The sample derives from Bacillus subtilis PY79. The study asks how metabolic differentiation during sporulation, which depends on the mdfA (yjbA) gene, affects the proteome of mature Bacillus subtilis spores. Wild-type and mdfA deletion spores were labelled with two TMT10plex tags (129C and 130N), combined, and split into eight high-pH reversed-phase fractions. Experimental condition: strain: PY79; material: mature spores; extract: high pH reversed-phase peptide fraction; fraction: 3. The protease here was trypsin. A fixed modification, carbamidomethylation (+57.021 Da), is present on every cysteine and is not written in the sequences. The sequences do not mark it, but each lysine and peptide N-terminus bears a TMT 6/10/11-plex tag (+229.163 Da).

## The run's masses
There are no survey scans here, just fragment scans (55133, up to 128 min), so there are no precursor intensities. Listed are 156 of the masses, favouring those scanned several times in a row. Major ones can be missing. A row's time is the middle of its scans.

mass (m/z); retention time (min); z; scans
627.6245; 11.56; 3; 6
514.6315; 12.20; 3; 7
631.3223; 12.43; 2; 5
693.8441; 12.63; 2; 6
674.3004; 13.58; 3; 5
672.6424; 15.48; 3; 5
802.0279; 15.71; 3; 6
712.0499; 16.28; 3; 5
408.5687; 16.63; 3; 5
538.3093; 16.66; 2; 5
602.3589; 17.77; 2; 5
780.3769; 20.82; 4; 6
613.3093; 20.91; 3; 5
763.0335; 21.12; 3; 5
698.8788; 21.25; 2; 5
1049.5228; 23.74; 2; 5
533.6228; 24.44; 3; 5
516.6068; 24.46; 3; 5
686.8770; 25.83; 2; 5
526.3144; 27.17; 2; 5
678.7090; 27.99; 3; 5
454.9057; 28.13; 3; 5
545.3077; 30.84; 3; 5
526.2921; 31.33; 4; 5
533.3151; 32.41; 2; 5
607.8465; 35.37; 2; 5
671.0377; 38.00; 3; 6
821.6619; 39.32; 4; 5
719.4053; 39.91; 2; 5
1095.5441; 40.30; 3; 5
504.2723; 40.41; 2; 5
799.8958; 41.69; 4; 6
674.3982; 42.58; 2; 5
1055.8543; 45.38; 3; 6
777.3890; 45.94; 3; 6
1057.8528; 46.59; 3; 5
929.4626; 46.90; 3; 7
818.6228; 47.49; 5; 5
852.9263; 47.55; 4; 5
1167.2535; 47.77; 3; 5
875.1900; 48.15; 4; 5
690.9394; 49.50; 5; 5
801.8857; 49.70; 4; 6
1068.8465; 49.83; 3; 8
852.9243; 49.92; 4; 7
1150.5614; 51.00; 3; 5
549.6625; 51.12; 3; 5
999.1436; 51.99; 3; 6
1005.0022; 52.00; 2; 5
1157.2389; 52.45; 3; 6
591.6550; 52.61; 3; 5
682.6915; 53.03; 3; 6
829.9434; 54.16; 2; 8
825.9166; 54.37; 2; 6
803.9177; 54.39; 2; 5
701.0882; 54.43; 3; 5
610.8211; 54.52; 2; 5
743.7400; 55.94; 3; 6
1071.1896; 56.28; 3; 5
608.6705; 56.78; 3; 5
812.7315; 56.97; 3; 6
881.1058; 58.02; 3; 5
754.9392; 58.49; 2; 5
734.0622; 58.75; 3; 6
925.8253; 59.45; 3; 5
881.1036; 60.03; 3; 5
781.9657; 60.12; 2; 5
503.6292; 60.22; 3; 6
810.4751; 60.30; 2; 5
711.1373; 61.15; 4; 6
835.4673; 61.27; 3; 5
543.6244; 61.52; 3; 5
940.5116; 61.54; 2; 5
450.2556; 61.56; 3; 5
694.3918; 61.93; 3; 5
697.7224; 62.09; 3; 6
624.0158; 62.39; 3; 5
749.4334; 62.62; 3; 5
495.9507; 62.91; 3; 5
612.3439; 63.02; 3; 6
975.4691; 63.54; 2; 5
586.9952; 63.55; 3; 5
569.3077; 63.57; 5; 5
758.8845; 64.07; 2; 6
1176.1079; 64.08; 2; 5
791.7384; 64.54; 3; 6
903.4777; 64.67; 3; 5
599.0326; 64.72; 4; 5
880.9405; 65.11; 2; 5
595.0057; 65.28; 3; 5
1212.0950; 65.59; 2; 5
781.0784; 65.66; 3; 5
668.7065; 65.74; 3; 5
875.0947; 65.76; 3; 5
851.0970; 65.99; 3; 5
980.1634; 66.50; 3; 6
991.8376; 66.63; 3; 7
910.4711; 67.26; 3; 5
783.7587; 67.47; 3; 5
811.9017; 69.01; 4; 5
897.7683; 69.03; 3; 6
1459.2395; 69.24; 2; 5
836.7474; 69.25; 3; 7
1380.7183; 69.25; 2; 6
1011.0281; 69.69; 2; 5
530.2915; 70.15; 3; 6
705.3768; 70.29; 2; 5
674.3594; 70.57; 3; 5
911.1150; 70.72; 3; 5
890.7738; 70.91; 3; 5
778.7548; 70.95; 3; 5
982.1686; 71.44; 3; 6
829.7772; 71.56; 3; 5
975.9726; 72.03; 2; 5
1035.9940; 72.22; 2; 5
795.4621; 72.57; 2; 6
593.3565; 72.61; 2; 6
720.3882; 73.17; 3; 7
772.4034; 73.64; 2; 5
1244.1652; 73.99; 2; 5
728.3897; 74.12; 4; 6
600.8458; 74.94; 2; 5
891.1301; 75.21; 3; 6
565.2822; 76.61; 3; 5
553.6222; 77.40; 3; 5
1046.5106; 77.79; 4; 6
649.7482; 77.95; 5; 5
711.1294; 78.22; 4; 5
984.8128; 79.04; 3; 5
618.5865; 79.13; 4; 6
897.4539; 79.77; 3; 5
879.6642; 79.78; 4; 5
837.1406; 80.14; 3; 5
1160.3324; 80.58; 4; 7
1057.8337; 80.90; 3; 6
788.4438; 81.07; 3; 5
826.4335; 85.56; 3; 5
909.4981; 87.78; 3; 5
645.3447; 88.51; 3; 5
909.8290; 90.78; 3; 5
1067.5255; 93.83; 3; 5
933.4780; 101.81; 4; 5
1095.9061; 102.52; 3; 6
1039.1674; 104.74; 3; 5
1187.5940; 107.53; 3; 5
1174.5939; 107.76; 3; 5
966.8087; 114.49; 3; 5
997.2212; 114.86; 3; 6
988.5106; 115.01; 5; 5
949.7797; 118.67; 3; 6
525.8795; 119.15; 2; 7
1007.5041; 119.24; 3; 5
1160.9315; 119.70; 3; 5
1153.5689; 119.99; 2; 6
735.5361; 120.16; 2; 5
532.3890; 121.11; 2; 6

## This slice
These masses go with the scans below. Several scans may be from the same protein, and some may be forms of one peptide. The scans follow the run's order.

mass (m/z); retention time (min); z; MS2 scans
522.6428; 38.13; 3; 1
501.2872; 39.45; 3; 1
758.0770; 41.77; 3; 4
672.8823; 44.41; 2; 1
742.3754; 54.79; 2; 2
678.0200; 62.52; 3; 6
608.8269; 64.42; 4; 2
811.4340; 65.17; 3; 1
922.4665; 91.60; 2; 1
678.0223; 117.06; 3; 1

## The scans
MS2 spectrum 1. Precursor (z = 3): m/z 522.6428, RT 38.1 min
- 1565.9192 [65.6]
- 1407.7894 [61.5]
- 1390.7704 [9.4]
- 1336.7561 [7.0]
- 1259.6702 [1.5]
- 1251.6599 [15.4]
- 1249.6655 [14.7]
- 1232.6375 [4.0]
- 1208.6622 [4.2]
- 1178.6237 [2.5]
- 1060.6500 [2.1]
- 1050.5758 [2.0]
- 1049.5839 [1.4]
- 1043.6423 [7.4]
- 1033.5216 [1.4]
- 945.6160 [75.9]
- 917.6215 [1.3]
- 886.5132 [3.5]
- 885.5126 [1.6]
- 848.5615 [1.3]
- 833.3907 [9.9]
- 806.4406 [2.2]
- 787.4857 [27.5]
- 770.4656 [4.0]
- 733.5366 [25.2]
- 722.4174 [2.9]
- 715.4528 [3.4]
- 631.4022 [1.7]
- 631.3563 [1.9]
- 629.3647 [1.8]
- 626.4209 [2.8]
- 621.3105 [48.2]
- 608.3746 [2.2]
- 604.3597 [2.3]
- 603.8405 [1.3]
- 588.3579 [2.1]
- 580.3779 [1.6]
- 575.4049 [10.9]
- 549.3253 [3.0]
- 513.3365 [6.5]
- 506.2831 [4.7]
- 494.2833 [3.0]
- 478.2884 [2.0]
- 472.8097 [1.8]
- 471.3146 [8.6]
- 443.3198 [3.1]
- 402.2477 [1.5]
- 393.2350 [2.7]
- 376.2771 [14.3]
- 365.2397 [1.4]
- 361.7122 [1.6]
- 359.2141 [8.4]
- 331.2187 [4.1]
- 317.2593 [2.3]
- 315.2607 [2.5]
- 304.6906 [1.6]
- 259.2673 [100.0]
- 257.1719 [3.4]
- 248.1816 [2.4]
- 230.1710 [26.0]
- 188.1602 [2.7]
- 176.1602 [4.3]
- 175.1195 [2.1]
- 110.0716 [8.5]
Peptide: EFDPN(+0.98)KK (confidence 0.99)
Explained peaks:
y1: 376.2771
y2: 733.5366
y3: 848.5615
y4: 945.6160
y5: 1060.6500
y6^2+: 604.3597
b1: 359.2141
b2: 506.2831
b3: 621.3105
b5: 833.3907
a1: 331.2187
a2: 478.2884
prec: 1565.9192
whole tag: 230.1710

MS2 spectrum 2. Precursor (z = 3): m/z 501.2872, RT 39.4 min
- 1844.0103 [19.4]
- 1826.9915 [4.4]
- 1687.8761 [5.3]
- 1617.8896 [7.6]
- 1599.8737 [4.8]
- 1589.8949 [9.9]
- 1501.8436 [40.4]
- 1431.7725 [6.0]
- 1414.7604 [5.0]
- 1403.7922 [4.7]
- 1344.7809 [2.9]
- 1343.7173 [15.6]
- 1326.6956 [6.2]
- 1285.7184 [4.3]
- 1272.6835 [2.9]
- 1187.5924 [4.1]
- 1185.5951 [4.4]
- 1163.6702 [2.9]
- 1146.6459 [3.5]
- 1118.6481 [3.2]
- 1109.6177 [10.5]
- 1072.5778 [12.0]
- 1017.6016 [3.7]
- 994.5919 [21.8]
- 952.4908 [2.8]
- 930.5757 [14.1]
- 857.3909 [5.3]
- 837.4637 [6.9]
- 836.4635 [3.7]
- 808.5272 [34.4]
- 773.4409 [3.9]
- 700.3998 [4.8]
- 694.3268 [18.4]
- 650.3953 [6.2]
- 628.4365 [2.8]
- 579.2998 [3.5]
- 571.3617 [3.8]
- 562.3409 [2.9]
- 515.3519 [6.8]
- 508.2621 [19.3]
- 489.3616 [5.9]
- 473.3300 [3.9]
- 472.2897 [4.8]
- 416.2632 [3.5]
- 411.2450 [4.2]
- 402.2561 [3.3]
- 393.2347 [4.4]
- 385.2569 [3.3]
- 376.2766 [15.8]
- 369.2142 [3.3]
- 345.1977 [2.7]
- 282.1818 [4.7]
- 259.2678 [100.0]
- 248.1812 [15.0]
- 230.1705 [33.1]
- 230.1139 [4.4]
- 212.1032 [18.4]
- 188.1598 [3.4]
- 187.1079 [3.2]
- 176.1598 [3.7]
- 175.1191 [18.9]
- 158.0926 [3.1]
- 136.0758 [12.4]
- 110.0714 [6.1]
Peptide: YN(+0.98)ADYIKR (confidence 0.99)
Explained peaks:
y1: 175.1191
y4: 808.5272
y6: 994.5919
y7: 1109.6177
b1: 393.2347
b2: 508.2621
b3: 579.2998
b4: 694.3268
b5: 857.3909
y1-NH3: 158.0926
y2-NH3: 515.3519
y3-NH3: 628.4365
prec: 1501.8436
Imm-Y: 136.0758
whole tag: 230.1705

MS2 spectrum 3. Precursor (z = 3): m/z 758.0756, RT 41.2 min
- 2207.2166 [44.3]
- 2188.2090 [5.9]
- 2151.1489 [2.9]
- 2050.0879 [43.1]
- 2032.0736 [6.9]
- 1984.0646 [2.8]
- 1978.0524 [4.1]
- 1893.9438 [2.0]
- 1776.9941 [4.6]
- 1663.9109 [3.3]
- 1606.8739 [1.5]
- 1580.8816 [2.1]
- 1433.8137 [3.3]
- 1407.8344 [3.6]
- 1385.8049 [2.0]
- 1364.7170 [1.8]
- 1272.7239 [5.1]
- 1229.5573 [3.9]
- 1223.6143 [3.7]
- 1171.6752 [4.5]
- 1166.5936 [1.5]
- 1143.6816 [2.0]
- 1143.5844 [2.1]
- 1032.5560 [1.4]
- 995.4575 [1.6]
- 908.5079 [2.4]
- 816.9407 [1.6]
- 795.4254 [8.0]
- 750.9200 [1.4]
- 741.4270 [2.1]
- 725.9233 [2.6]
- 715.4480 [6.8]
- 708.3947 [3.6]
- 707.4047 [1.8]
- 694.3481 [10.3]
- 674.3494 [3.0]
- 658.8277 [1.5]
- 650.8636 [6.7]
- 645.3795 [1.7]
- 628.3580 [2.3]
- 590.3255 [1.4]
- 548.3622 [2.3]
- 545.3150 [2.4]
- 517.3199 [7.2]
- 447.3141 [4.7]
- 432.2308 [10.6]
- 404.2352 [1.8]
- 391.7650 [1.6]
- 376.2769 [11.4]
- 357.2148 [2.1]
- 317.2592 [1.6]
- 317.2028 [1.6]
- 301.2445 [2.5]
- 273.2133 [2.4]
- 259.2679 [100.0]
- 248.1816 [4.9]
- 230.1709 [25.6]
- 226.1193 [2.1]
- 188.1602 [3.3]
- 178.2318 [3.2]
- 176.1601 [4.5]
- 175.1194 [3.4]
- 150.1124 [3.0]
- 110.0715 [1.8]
Peptide: SDIM(+15.99)KGEEISCTAK (confidence 0.99)
Explained peaks:
y1: 376.2769
y2: 447.3141
y3: 548.3622
y4: 708.3947
y5: 795.4254
y6: 908.5079
y8: 1166.5936
y9: 1223.6143
y10: 1580.8816
b1: 317.2028
b2: 432.2308
b3: 545.3150
b8: 1364.7170
y11-CH4SO: 1663.9109
y12-CH4SO: 1776.9941
b7-CH4SO: 1171.6752
a2: 404.2352
a3: 517.3199
whole tag: 230.1709

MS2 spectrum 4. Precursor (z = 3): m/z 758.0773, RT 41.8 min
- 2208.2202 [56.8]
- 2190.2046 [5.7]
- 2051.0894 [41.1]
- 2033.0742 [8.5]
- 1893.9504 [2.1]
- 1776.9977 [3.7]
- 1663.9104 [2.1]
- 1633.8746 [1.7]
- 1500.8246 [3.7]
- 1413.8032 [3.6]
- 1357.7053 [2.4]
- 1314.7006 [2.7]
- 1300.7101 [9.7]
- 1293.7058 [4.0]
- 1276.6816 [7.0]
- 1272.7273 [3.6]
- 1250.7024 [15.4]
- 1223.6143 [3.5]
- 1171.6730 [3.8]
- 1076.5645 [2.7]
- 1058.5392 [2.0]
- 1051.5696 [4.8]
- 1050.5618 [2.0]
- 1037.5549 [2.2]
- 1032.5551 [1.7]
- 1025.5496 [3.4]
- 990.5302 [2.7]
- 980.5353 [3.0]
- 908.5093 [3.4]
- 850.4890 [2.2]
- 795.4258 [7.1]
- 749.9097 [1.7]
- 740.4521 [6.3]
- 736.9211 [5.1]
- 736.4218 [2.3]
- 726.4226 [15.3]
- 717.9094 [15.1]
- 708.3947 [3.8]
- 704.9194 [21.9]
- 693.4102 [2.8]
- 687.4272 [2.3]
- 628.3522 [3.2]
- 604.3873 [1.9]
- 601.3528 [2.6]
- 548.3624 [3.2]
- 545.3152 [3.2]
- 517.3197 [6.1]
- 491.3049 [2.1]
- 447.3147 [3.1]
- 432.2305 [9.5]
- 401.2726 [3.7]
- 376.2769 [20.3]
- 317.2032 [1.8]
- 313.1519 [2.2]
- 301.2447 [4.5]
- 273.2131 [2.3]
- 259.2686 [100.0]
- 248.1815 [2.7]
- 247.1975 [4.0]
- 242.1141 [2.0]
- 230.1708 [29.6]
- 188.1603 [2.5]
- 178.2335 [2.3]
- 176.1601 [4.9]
The same precursor as scan 3. Recurring here: scan 3's b3, y1, y2, y3, y4, y5, y6 and y9.
Peptide: SDIM(+15.99)KGEEISCTAK (confidence 0.90)
Explained peaks:
y1: 376.2769
y2: 447.3147
y3: 548.3624
y4: 708.3947
y5: 795.4258
y6: 908.5093
y7: 1037.5549
y9: 1223.6143
b1: 317.2032
b2: 432.2305
b3: 545.3152
y11-CH4SO: 1663.9104
y12-CH4SO: 1776.9977
b4-CH4SO: 628.3522
b7-CH4SO: 1171.6730
b9-CH4SO: 1413.8032
a3: 517.3197
whole tag: 230.1708

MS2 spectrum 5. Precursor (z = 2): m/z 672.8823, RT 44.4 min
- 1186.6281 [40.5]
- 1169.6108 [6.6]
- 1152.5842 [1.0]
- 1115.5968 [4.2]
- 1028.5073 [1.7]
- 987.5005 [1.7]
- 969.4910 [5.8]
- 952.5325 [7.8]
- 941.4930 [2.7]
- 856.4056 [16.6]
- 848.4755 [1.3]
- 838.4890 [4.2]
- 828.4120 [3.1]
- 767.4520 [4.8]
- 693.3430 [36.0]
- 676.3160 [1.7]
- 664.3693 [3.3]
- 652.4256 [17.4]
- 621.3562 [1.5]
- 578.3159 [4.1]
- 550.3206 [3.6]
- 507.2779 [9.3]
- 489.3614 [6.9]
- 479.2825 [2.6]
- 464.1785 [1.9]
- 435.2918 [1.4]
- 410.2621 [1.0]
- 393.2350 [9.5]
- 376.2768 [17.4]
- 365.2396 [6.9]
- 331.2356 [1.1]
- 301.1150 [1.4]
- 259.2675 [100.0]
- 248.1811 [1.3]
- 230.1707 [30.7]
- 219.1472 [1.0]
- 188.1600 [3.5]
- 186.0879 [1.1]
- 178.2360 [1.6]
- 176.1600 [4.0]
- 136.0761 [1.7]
Peptide: YNADYIK (confidence 0.99)
Explained peaks:
y1: 376.2768
y2: 489.3614
y3: 652.4256
y4: 767.4520
y5: 838.4890
y6: 952.5325
b1: 393.2350
b2: 507.2779
b3: 578.3159
b4: 693.3430
b5: 856.4056
b6: 969.4910
b4-NH3: 676.3160
a1: 365.2396
a2: 479.2825
a3: 550.3206
a5: 828.4120
a6: 941.4930
prec-NH3^2+: 664.3693
internal-NA: 186.0879
internal-NAD: 301.1150
internal-NADY: 464.1785
Imm-Y: 136.0761
whole tag: 230.1707

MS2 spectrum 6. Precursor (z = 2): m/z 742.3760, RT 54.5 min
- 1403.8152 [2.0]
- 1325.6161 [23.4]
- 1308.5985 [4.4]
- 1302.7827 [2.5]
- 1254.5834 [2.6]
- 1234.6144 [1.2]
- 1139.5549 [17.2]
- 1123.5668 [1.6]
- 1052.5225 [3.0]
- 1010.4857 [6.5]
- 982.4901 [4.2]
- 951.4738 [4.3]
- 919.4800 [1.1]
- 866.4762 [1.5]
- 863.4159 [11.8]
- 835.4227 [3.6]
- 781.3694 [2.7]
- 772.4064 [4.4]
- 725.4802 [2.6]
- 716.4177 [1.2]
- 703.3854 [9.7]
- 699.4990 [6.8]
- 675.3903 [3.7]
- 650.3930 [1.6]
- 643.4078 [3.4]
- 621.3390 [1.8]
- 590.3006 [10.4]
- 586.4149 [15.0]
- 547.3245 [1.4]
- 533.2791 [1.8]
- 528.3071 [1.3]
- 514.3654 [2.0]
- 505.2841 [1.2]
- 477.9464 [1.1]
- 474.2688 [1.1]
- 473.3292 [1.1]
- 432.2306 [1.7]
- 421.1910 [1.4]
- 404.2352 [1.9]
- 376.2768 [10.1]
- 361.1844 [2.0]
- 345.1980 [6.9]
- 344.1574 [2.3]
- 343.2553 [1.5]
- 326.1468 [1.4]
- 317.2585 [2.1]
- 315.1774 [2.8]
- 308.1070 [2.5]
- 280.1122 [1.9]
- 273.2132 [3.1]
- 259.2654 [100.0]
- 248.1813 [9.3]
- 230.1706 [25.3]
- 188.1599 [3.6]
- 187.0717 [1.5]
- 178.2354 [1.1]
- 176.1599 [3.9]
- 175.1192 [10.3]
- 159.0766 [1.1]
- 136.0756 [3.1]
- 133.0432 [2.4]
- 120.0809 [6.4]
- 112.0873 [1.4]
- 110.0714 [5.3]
Peptide: DSTGICFIGER (confidence 0.99)
Explained peaks:
y1: 175.1192
y3: 361.1844
y4: 474.2688
y5: 621.3390
y6: 781.3694
y8: 951.4738
y9: 1052.5225
y10: 1139.5549
b1: 345.1980
b2: 432.2306
b3: 533.2791
b4: 590.3006
b5: 703.3854
b6: 863.4159
b7: 1010.4857
b8: 1123.5668
y3-NH3: 344.1574
a2: 404.2352
a3: 505.2841
a5: 675.3903
a6: 835.4227
a7: 982.4901
internal-ICF: 421.1910
Imm-R-NH3: 112.0873
Imm-F: 120.0809
Imm-C(cam): 133.0432
whole tag: 230.1706

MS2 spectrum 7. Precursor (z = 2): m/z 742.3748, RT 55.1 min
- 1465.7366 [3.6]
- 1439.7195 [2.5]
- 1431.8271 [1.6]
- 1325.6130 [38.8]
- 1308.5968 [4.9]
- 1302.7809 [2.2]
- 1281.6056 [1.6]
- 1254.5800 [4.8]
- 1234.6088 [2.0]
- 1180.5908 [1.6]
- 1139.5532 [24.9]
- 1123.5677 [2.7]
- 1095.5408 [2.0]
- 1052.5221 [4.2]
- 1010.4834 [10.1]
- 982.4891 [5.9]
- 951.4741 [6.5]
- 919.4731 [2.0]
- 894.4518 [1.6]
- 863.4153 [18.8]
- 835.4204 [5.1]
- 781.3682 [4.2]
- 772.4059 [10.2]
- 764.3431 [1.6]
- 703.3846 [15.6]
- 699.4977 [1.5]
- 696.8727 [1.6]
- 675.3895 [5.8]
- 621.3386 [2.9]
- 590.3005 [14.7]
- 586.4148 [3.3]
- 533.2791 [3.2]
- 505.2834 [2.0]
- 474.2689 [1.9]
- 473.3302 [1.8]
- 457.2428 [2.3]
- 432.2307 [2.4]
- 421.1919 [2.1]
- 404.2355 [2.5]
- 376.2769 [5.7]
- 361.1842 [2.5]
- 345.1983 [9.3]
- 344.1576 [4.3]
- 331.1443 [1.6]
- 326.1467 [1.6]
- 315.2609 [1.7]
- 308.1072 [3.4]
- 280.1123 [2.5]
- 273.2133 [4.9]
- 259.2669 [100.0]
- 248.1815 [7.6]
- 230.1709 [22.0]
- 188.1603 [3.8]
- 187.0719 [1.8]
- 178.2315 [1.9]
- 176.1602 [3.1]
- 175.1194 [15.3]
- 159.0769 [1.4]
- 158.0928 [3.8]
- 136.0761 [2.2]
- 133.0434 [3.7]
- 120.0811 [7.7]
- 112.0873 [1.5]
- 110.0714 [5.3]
Same precursor as scan 6. Recurring here: that scan's y1, y3, y4, y5, y6, y8, y9 and y10.
Peptide: DSTGICFIGER (confidence 0.99)
Explained peaks:
y1: 175.1194
y3: 361.1842
y4: 474.2689
y5: 621.3386
y6: 781.3682
y7: 894.4518
y8: 951.4741
y9: 1052.5221
y10: 1139.5532
b1: 345.1983
b2: 432.2307
b3: 533.2791
b4: 590.3005
b5: 703.3846
b6: 863.4153
b7: 1010.4834
b8: 1123.5677
b9: 1180.5908
y1-NH3: 158.0928
y3-NH3: 344.1576
y4-NH3: 457.2428
y6-NH3: 764.3431
a2: 404.2355
a3: 505.2834
a5: 675.3895
a6: 835.4204
a7: 982.4891
internal-GIC: 331.1443
internal-ICF: 421.1919
Imm-R-NH3: 112.0873
Imm-F: 120.0811
Imm-C(cam): 133.0434
whole tag: 230.1709

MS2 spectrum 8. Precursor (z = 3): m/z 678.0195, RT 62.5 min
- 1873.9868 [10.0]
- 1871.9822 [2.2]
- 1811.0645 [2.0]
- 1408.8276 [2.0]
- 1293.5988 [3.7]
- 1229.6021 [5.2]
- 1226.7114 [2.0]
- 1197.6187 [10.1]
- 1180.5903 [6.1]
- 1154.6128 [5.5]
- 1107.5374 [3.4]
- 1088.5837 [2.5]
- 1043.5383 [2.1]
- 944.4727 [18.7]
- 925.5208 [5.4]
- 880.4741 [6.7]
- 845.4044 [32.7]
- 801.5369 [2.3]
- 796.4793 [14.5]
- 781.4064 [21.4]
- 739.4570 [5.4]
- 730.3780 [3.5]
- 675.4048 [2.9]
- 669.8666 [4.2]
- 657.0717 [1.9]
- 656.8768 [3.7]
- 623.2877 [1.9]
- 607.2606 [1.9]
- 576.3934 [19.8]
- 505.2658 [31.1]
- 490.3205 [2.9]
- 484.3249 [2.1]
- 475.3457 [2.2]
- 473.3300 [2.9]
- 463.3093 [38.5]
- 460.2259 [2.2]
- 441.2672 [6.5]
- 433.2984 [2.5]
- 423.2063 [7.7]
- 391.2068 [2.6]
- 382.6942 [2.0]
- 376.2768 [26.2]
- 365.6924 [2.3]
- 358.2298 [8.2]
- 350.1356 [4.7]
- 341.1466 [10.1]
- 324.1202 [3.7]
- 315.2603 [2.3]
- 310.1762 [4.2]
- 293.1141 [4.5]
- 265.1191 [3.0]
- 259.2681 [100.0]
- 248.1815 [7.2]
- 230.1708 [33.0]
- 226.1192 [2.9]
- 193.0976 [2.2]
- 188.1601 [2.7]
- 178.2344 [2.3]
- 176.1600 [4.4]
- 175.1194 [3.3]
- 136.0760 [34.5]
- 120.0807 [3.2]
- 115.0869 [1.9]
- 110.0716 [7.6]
Peptide: QM(+15.99)PQDVYEGYLSK (confidence 0.99)
Explained peaks:
y1: 376.2768
y2: 463.3093
y3: 576.3934
y4: 739.4570
y5: 796.4793
y6: 925.5208
y7: 1088.5837
b1: 358.2298
b2: 505.2658
b4: 730.3780
b5: 845.4044
b6: 944.4727
b7: 1107.5374
b9: 1293.5988
b2-CH4SO: 441.2672
b5-CH4SO: 781.4064
b6-CH4SO: 880.4741
b7-CH4SO: 1043.5383
b9-CH4SO: 1229.6021
internal-PQ: 226.1192
internal-YE-CO: 265.1191
internal-YE: 293.1141
internal-PQD: 341.1466
internal-YEG: 350.1356
Imm-Y: 136.0760
whole tag: 230.1708

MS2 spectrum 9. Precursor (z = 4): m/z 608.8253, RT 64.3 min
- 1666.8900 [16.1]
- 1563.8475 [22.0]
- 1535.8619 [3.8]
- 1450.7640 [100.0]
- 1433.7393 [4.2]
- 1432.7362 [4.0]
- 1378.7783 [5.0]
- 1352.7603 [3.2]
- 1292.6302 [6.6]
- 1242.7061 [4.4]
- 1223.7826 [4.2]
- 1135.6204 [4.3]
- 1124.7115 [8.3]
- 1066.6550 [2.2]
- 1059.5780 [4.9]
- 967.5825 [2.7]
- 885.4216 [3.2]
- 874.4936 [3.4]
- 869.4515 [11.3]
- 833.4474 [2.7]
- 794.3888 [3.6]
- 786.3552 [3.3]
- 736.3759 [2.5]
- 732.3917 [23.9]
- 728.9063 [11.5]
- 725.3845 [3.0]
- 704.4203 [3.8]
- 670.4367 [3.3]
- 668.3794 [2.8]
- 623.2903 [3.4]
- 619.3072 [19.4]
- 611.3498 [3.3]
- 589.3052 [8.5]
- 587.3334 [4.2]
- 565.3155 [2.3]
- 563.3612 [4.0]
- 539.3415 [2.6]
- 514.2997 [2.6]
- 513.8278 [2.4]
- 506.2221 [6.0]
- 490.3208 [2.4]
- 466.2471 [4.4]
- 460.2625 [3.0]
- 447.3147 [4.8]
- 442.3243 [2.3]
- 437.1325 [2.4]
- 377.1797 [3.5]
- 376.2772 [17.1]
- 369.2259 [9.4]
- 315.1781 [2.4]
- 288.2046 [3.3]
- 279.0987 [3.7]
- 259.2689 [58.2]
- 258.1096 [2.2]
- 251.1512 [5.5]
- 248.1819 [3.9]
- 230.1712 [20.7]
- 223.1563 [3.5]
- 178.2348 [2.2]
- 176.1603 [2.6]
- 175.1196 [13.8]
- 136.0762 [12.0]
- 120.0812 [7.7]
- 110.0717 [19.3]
Peptide: TEEFQKNDLHLLESDR (confidence 0.99)
Explained peaks:
y1: 175.1196
y3: 377.1797
y4: 506.2221
y5: 619.3072
y6: 732.3917
y7: 869.4515
b2: 460.2625
b3: 589.3052
b4: 736.3759
b6^2+: 611.3498
b8: 1450.7640
b9: 1563.8475
b8-NH3: 1433.7393
a9: 1535.8619
internal-LH-CO: 223.1563
internal-LH: 251.1512
internal-KND: 587.3334
Imm-H: 110.0717
Imm-F: 120.0812
whole tag: 230.1712

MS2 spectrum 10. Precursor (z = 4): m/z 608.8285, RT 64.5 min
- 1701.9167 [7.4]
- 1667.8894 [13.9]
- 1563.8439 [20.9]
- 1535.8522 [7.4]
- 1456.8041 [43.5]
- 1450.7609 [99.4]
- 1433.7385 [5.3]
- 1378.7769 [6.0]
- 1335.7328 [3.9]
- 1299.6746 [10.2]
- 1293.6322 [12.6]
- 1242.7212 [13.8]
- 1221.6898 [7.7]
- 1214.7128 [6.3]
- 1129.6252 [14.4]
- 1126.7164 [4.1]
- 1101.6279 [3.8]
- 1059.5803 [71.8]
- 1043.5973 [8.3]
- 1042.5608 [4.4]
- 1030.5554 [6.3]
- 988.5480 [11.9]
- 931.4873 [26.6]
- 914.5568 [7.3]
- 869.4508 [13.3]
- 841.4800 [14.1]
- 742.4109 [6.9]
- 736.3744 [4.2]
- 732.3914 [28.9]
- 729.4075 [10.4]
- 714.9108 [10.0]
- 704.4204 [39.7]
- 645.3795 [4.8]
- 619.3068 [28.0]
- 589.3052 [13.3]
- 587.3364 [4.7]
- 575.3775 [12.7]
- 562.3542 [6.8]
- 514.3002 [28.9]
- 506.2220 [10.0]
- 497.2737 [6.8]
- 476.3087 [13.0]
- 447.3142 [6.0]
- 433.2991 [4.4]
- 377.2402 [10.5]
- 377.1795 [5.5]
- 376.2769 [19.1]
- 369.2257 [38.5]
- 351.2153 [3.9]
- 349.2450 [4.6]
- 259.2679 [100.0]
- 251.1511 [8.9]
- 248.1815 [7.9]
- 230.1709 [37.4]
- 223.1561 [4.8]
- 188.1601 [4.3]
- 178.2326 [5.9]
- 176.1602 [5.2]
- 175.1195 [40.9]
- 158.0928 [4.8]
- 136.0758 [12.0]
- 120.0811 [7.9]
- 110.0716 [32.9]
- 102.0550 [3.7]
Same precursor as scan 9 and at about the same time. Shared peaks include that scan's b8, b9, y1, y3, y4, y5, y6 and y7.
Peptide: TEEFQKNDLHLLESDR (confidence 0.99)
Explained peaks:
y1: 175.1195
y3: 377.1795
y4: 506.2220
y5: 619.3068
y6: 732.3914
y7: 869.4508
b3: 589.3052
b4: 736.3744
b6: 1221.6898
b7: 1335.7328
b8: 1450.7609
b9: 1563.8439
y1-NH3: 158.0928
b8-NH3: 1433.7385
a9: 1535.8522
internal-KND: 587.3364
Imm-E: 102.0550
Imm-H: 110.0716
Imm-F: 120.0811
whole tag: 230.1709
Probable co-eluting peptide: FVVEPLER/2 at m/z 609.36, with b2 476.3087, y4 514.3002, b3 575.3775, b4 704.4204, y6 742.4109, y7 841.4800, b6 914.5568, b7 1043.5973

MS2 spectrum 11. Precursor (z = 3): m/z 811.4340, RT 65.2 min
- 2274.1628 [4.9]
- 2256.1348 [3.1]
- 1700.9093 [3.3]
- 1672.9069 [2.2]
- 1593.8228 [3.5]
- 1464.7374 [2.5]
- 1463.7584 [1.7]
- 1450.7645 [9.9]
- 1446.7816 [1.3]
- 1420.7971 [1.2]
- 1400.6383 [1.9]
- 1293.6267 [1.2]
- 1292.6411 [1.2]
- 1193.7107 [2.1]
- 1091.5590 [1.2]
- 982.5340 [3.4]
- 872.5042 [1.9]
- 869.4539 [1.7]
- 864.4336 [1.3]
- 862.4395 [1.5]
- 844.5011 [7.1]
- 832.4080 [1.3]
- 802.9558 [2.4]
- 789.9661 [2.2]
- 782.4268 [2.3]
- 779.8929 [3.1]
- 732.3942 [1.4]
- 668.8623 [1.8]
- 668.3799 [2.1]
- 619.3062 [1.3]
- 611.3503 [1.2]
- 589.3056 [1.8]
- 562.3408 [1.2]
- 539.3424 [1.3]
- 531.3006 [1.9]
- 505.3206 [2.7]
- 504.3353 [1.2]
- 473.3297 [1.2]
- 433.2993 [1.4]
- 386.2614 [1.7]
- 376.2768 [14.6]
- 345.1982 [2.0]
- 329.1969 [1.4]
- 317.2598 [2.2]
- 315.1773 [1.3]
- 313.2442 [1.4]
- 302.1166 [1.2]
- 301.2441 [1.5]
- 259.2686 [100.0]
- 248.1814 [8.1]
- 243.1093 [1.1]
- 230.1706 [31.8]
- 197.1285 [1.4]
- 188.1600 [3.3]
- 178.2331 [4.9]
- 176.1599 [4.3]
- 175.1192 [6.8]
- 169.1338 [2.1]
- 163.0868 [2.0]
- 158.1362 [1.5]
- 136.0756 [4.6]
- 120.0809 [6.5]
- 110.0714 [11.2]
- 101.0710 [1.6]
The same neutral mass as scan 10, in a different charge state. The peaks in common include that scan's b3, b8, y1, y5, y6 and y7.
Peptide: TEEFQKNDLHLLESDR (confidence 0.99)
Explained peaks:
y1: 175.1192
y5: 619.3062
y6: 732.3942
y7: 869.4539
y8: 982.5340
b3: 589.3056
b5: 864.4336
b6^2+: 611.3503
b7^2+: 668.3799
b8: 1450.7645
b9^2+: 782.4268
b10: 1700.9093
a10: 1672.9069
Imm-Q: 101.0710
Imm-H: 110.0714
Imm-F: 120.0809
whole tag: 230.1706

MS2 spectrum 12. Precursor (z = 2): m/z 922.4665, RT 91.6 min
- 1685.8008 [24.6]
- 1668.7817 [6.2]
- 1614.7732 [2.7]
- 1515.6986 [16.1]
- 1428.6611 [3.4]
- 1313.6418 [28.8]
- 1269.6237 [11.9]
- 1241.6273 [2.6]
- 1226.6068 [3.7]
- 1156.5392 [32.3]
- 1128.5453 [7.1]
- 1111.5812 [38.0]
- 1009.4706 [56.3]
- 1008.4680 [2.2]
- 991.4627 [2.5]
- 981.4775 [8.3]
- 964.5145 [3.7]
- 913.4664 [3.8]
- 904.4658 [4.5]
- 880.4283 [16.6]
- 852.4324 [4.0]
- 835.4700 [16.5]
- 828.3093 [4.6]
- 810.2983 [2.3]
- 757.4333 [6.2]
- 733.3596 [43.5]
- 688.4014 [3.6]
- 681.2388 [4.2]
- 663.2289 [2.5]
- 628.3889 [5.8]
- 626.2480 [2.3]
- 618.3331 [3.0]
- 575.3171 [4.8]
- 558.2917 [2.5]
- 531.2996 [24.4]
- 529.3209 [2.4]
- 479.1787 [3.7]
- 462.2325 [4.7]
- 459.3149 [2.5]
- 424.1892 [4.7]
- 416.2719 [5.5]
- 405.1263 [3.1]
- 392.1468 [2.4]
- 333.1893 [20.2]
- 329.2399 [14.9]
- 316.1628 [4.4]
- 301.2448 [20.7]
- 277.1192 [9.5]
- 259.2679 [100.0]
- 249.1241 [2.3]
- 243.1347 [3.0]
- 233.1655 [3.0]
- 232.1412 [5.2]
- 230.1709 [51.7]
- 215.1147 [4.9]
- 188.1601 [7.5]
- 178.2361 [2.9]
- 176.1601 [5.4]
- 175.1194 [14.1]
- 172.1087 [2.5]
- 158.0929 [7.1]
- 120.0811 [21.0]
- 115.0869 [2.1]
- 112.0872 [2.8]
Peptide: VSDSDFEFILETGR (confidence 0.99)
Explained peaks:
y1: 175.1194
y2: 232.1412
y3: 333.1893
y4: 462.2325
y5: 575.3171
y6: 688.4014
y7: 835.4700
y8: 964.5145
y9: 1111.5812
y10: 1226.6068
y11: 1313.6418
y12: 1428.6611
y13: 1515.6986
b1: 329.2399
b2: 416.2719
b3: 531.2996
b4: 618.3331
b5: 733.3596
b6: 880.4283
b7: 1009.4706
b8: 1156.5392
b9: 1269.6237
y1-NH3: 158.0929
y2-NH3: 215.1147
y3-NH3: 316.1628
y5-NH3: 558.2917
b7-H2O: 991.4627
a1: 301.2448
a6: 852.4324
a7: 981.4775
a8: 1128.5453
a9: 1241.6273
prec-H2O^2+: 913.4664
internal-LE: 243.1347
internal-FE-CO: 249.1241
internal-FE: 277.1192
internal-DFE: 392.1468
internal-SDSD: 405.1263
internal-FEF: 424.1892
internal-SDFE: 479.1787
Imm-R-NH3: 112.0872
Imm-F: 120.0811
whole tag: 230.1709
Probable co-eluting peptide: IDAVEM(+15.99)LM(+15.99)PALQQAETWQESGR/3 at m/z 922.12, with b3 529.3209, b4 628.3889, b5 757.4333, b6 904.4658

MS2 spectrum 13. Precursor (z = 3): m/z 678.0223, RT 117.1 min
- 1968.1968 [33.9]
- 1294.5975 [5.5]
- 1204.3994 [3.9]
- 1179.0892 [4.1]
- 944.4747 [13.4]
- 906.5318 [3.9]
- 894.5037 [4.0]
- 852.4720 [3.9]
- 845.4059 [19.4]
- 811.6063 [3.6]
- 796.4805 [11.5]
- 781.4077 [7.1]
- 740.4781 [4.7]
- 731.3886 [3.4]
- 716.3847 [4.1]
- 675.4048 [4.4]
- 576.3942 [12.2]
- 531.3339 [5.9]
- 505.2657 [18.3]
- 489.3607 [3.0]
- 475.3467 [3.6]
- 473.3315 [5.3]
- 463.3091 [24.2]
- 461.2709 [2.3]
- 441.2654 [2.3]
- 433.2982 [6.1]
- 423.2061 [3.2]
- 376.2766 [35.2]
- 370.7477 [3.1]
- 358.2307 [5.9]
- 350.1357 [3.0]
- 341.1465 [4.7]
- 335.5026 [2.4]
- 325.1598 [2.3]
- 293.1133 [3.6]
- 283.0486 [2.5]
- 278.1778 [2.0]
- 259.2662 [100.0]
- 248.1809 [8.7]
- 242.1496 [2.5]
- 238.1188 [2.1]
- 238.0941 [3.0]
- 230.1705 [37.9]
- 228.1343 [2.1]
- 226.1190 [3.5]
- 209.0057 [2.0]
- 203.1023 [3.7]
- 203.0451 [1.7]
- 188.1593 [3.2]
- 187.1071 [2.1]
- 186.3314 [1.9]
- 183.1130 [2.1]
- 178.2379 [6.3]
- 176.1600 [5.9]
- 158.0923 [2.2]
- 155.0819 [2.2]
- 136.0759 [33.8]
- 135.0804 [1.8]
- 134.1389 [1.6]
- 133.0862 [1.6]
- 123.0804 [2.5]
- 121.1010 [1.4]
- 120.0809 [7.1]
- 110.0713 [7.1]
The same precursor as scan 8, but 55 min later. Shared peaks include scan 8's b1, b2, b5, b6, y1, y2, y3 and y5.
Peptide: QM(+15.99)PQDVYEGYLSK (confidence 0.99)
Explained peaks:
y1: 376.2766
y2: 463.3091
y3: 576.3942
y5: 796.4805
b1: 358.2307
b2: 505.2657
b5: 845.4059
b6: 944.4747
b2-CH4SO: 441.2654
b5-CH4SO: 781.4077
internal-PQD: 341.1465
internal-YEG: 350.1357
Imm-Y: 136.0759
whole tag: 230.1705

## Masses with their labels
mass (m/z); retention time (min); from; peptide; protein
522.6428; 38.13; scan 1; EFDPN(+0.98)KK; yfkO
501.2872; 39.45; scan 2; YN(+0.98)ADYIKR; yfkO
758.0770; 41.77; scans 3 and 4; SDIM(+15.99)KGEEISCTAK; mnmA
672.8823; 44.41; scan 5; YNADYIK; yfkO
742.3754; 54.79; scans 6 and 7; DSTGICFIGER; mnmA
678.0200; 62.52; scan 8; QM(+15.99)PQDVYEGYLSK; yfkO
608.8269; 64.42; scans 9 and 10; TEEFQKNDLHLLESDR; yfkO
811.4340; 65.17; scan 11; TEEFQKNDLHLLESDR; yfkO
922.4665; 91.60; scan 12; VSDSDFEFILETGR; yfkO
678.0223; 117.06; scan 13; QM(+15.99)PQDVYEGYLSK; yfkO

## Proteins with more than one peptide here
- Scans 1, 2, 5, 8, 9, 10, 11, 12 and 13: 6 peptides of Putative NAD(P)H nitroreductase YfkO (yfkO, O34475). These scans cover residues 20-40, 95-102 and 109-137 of its 221 residues.
- Scans 3, 4, 6 and 7: 2 peptides of tRNA-specific 2-thiouridylase MnmA (mnmA, O35020). These scans cover residues 195-205 and 294-307 of its 371 residues.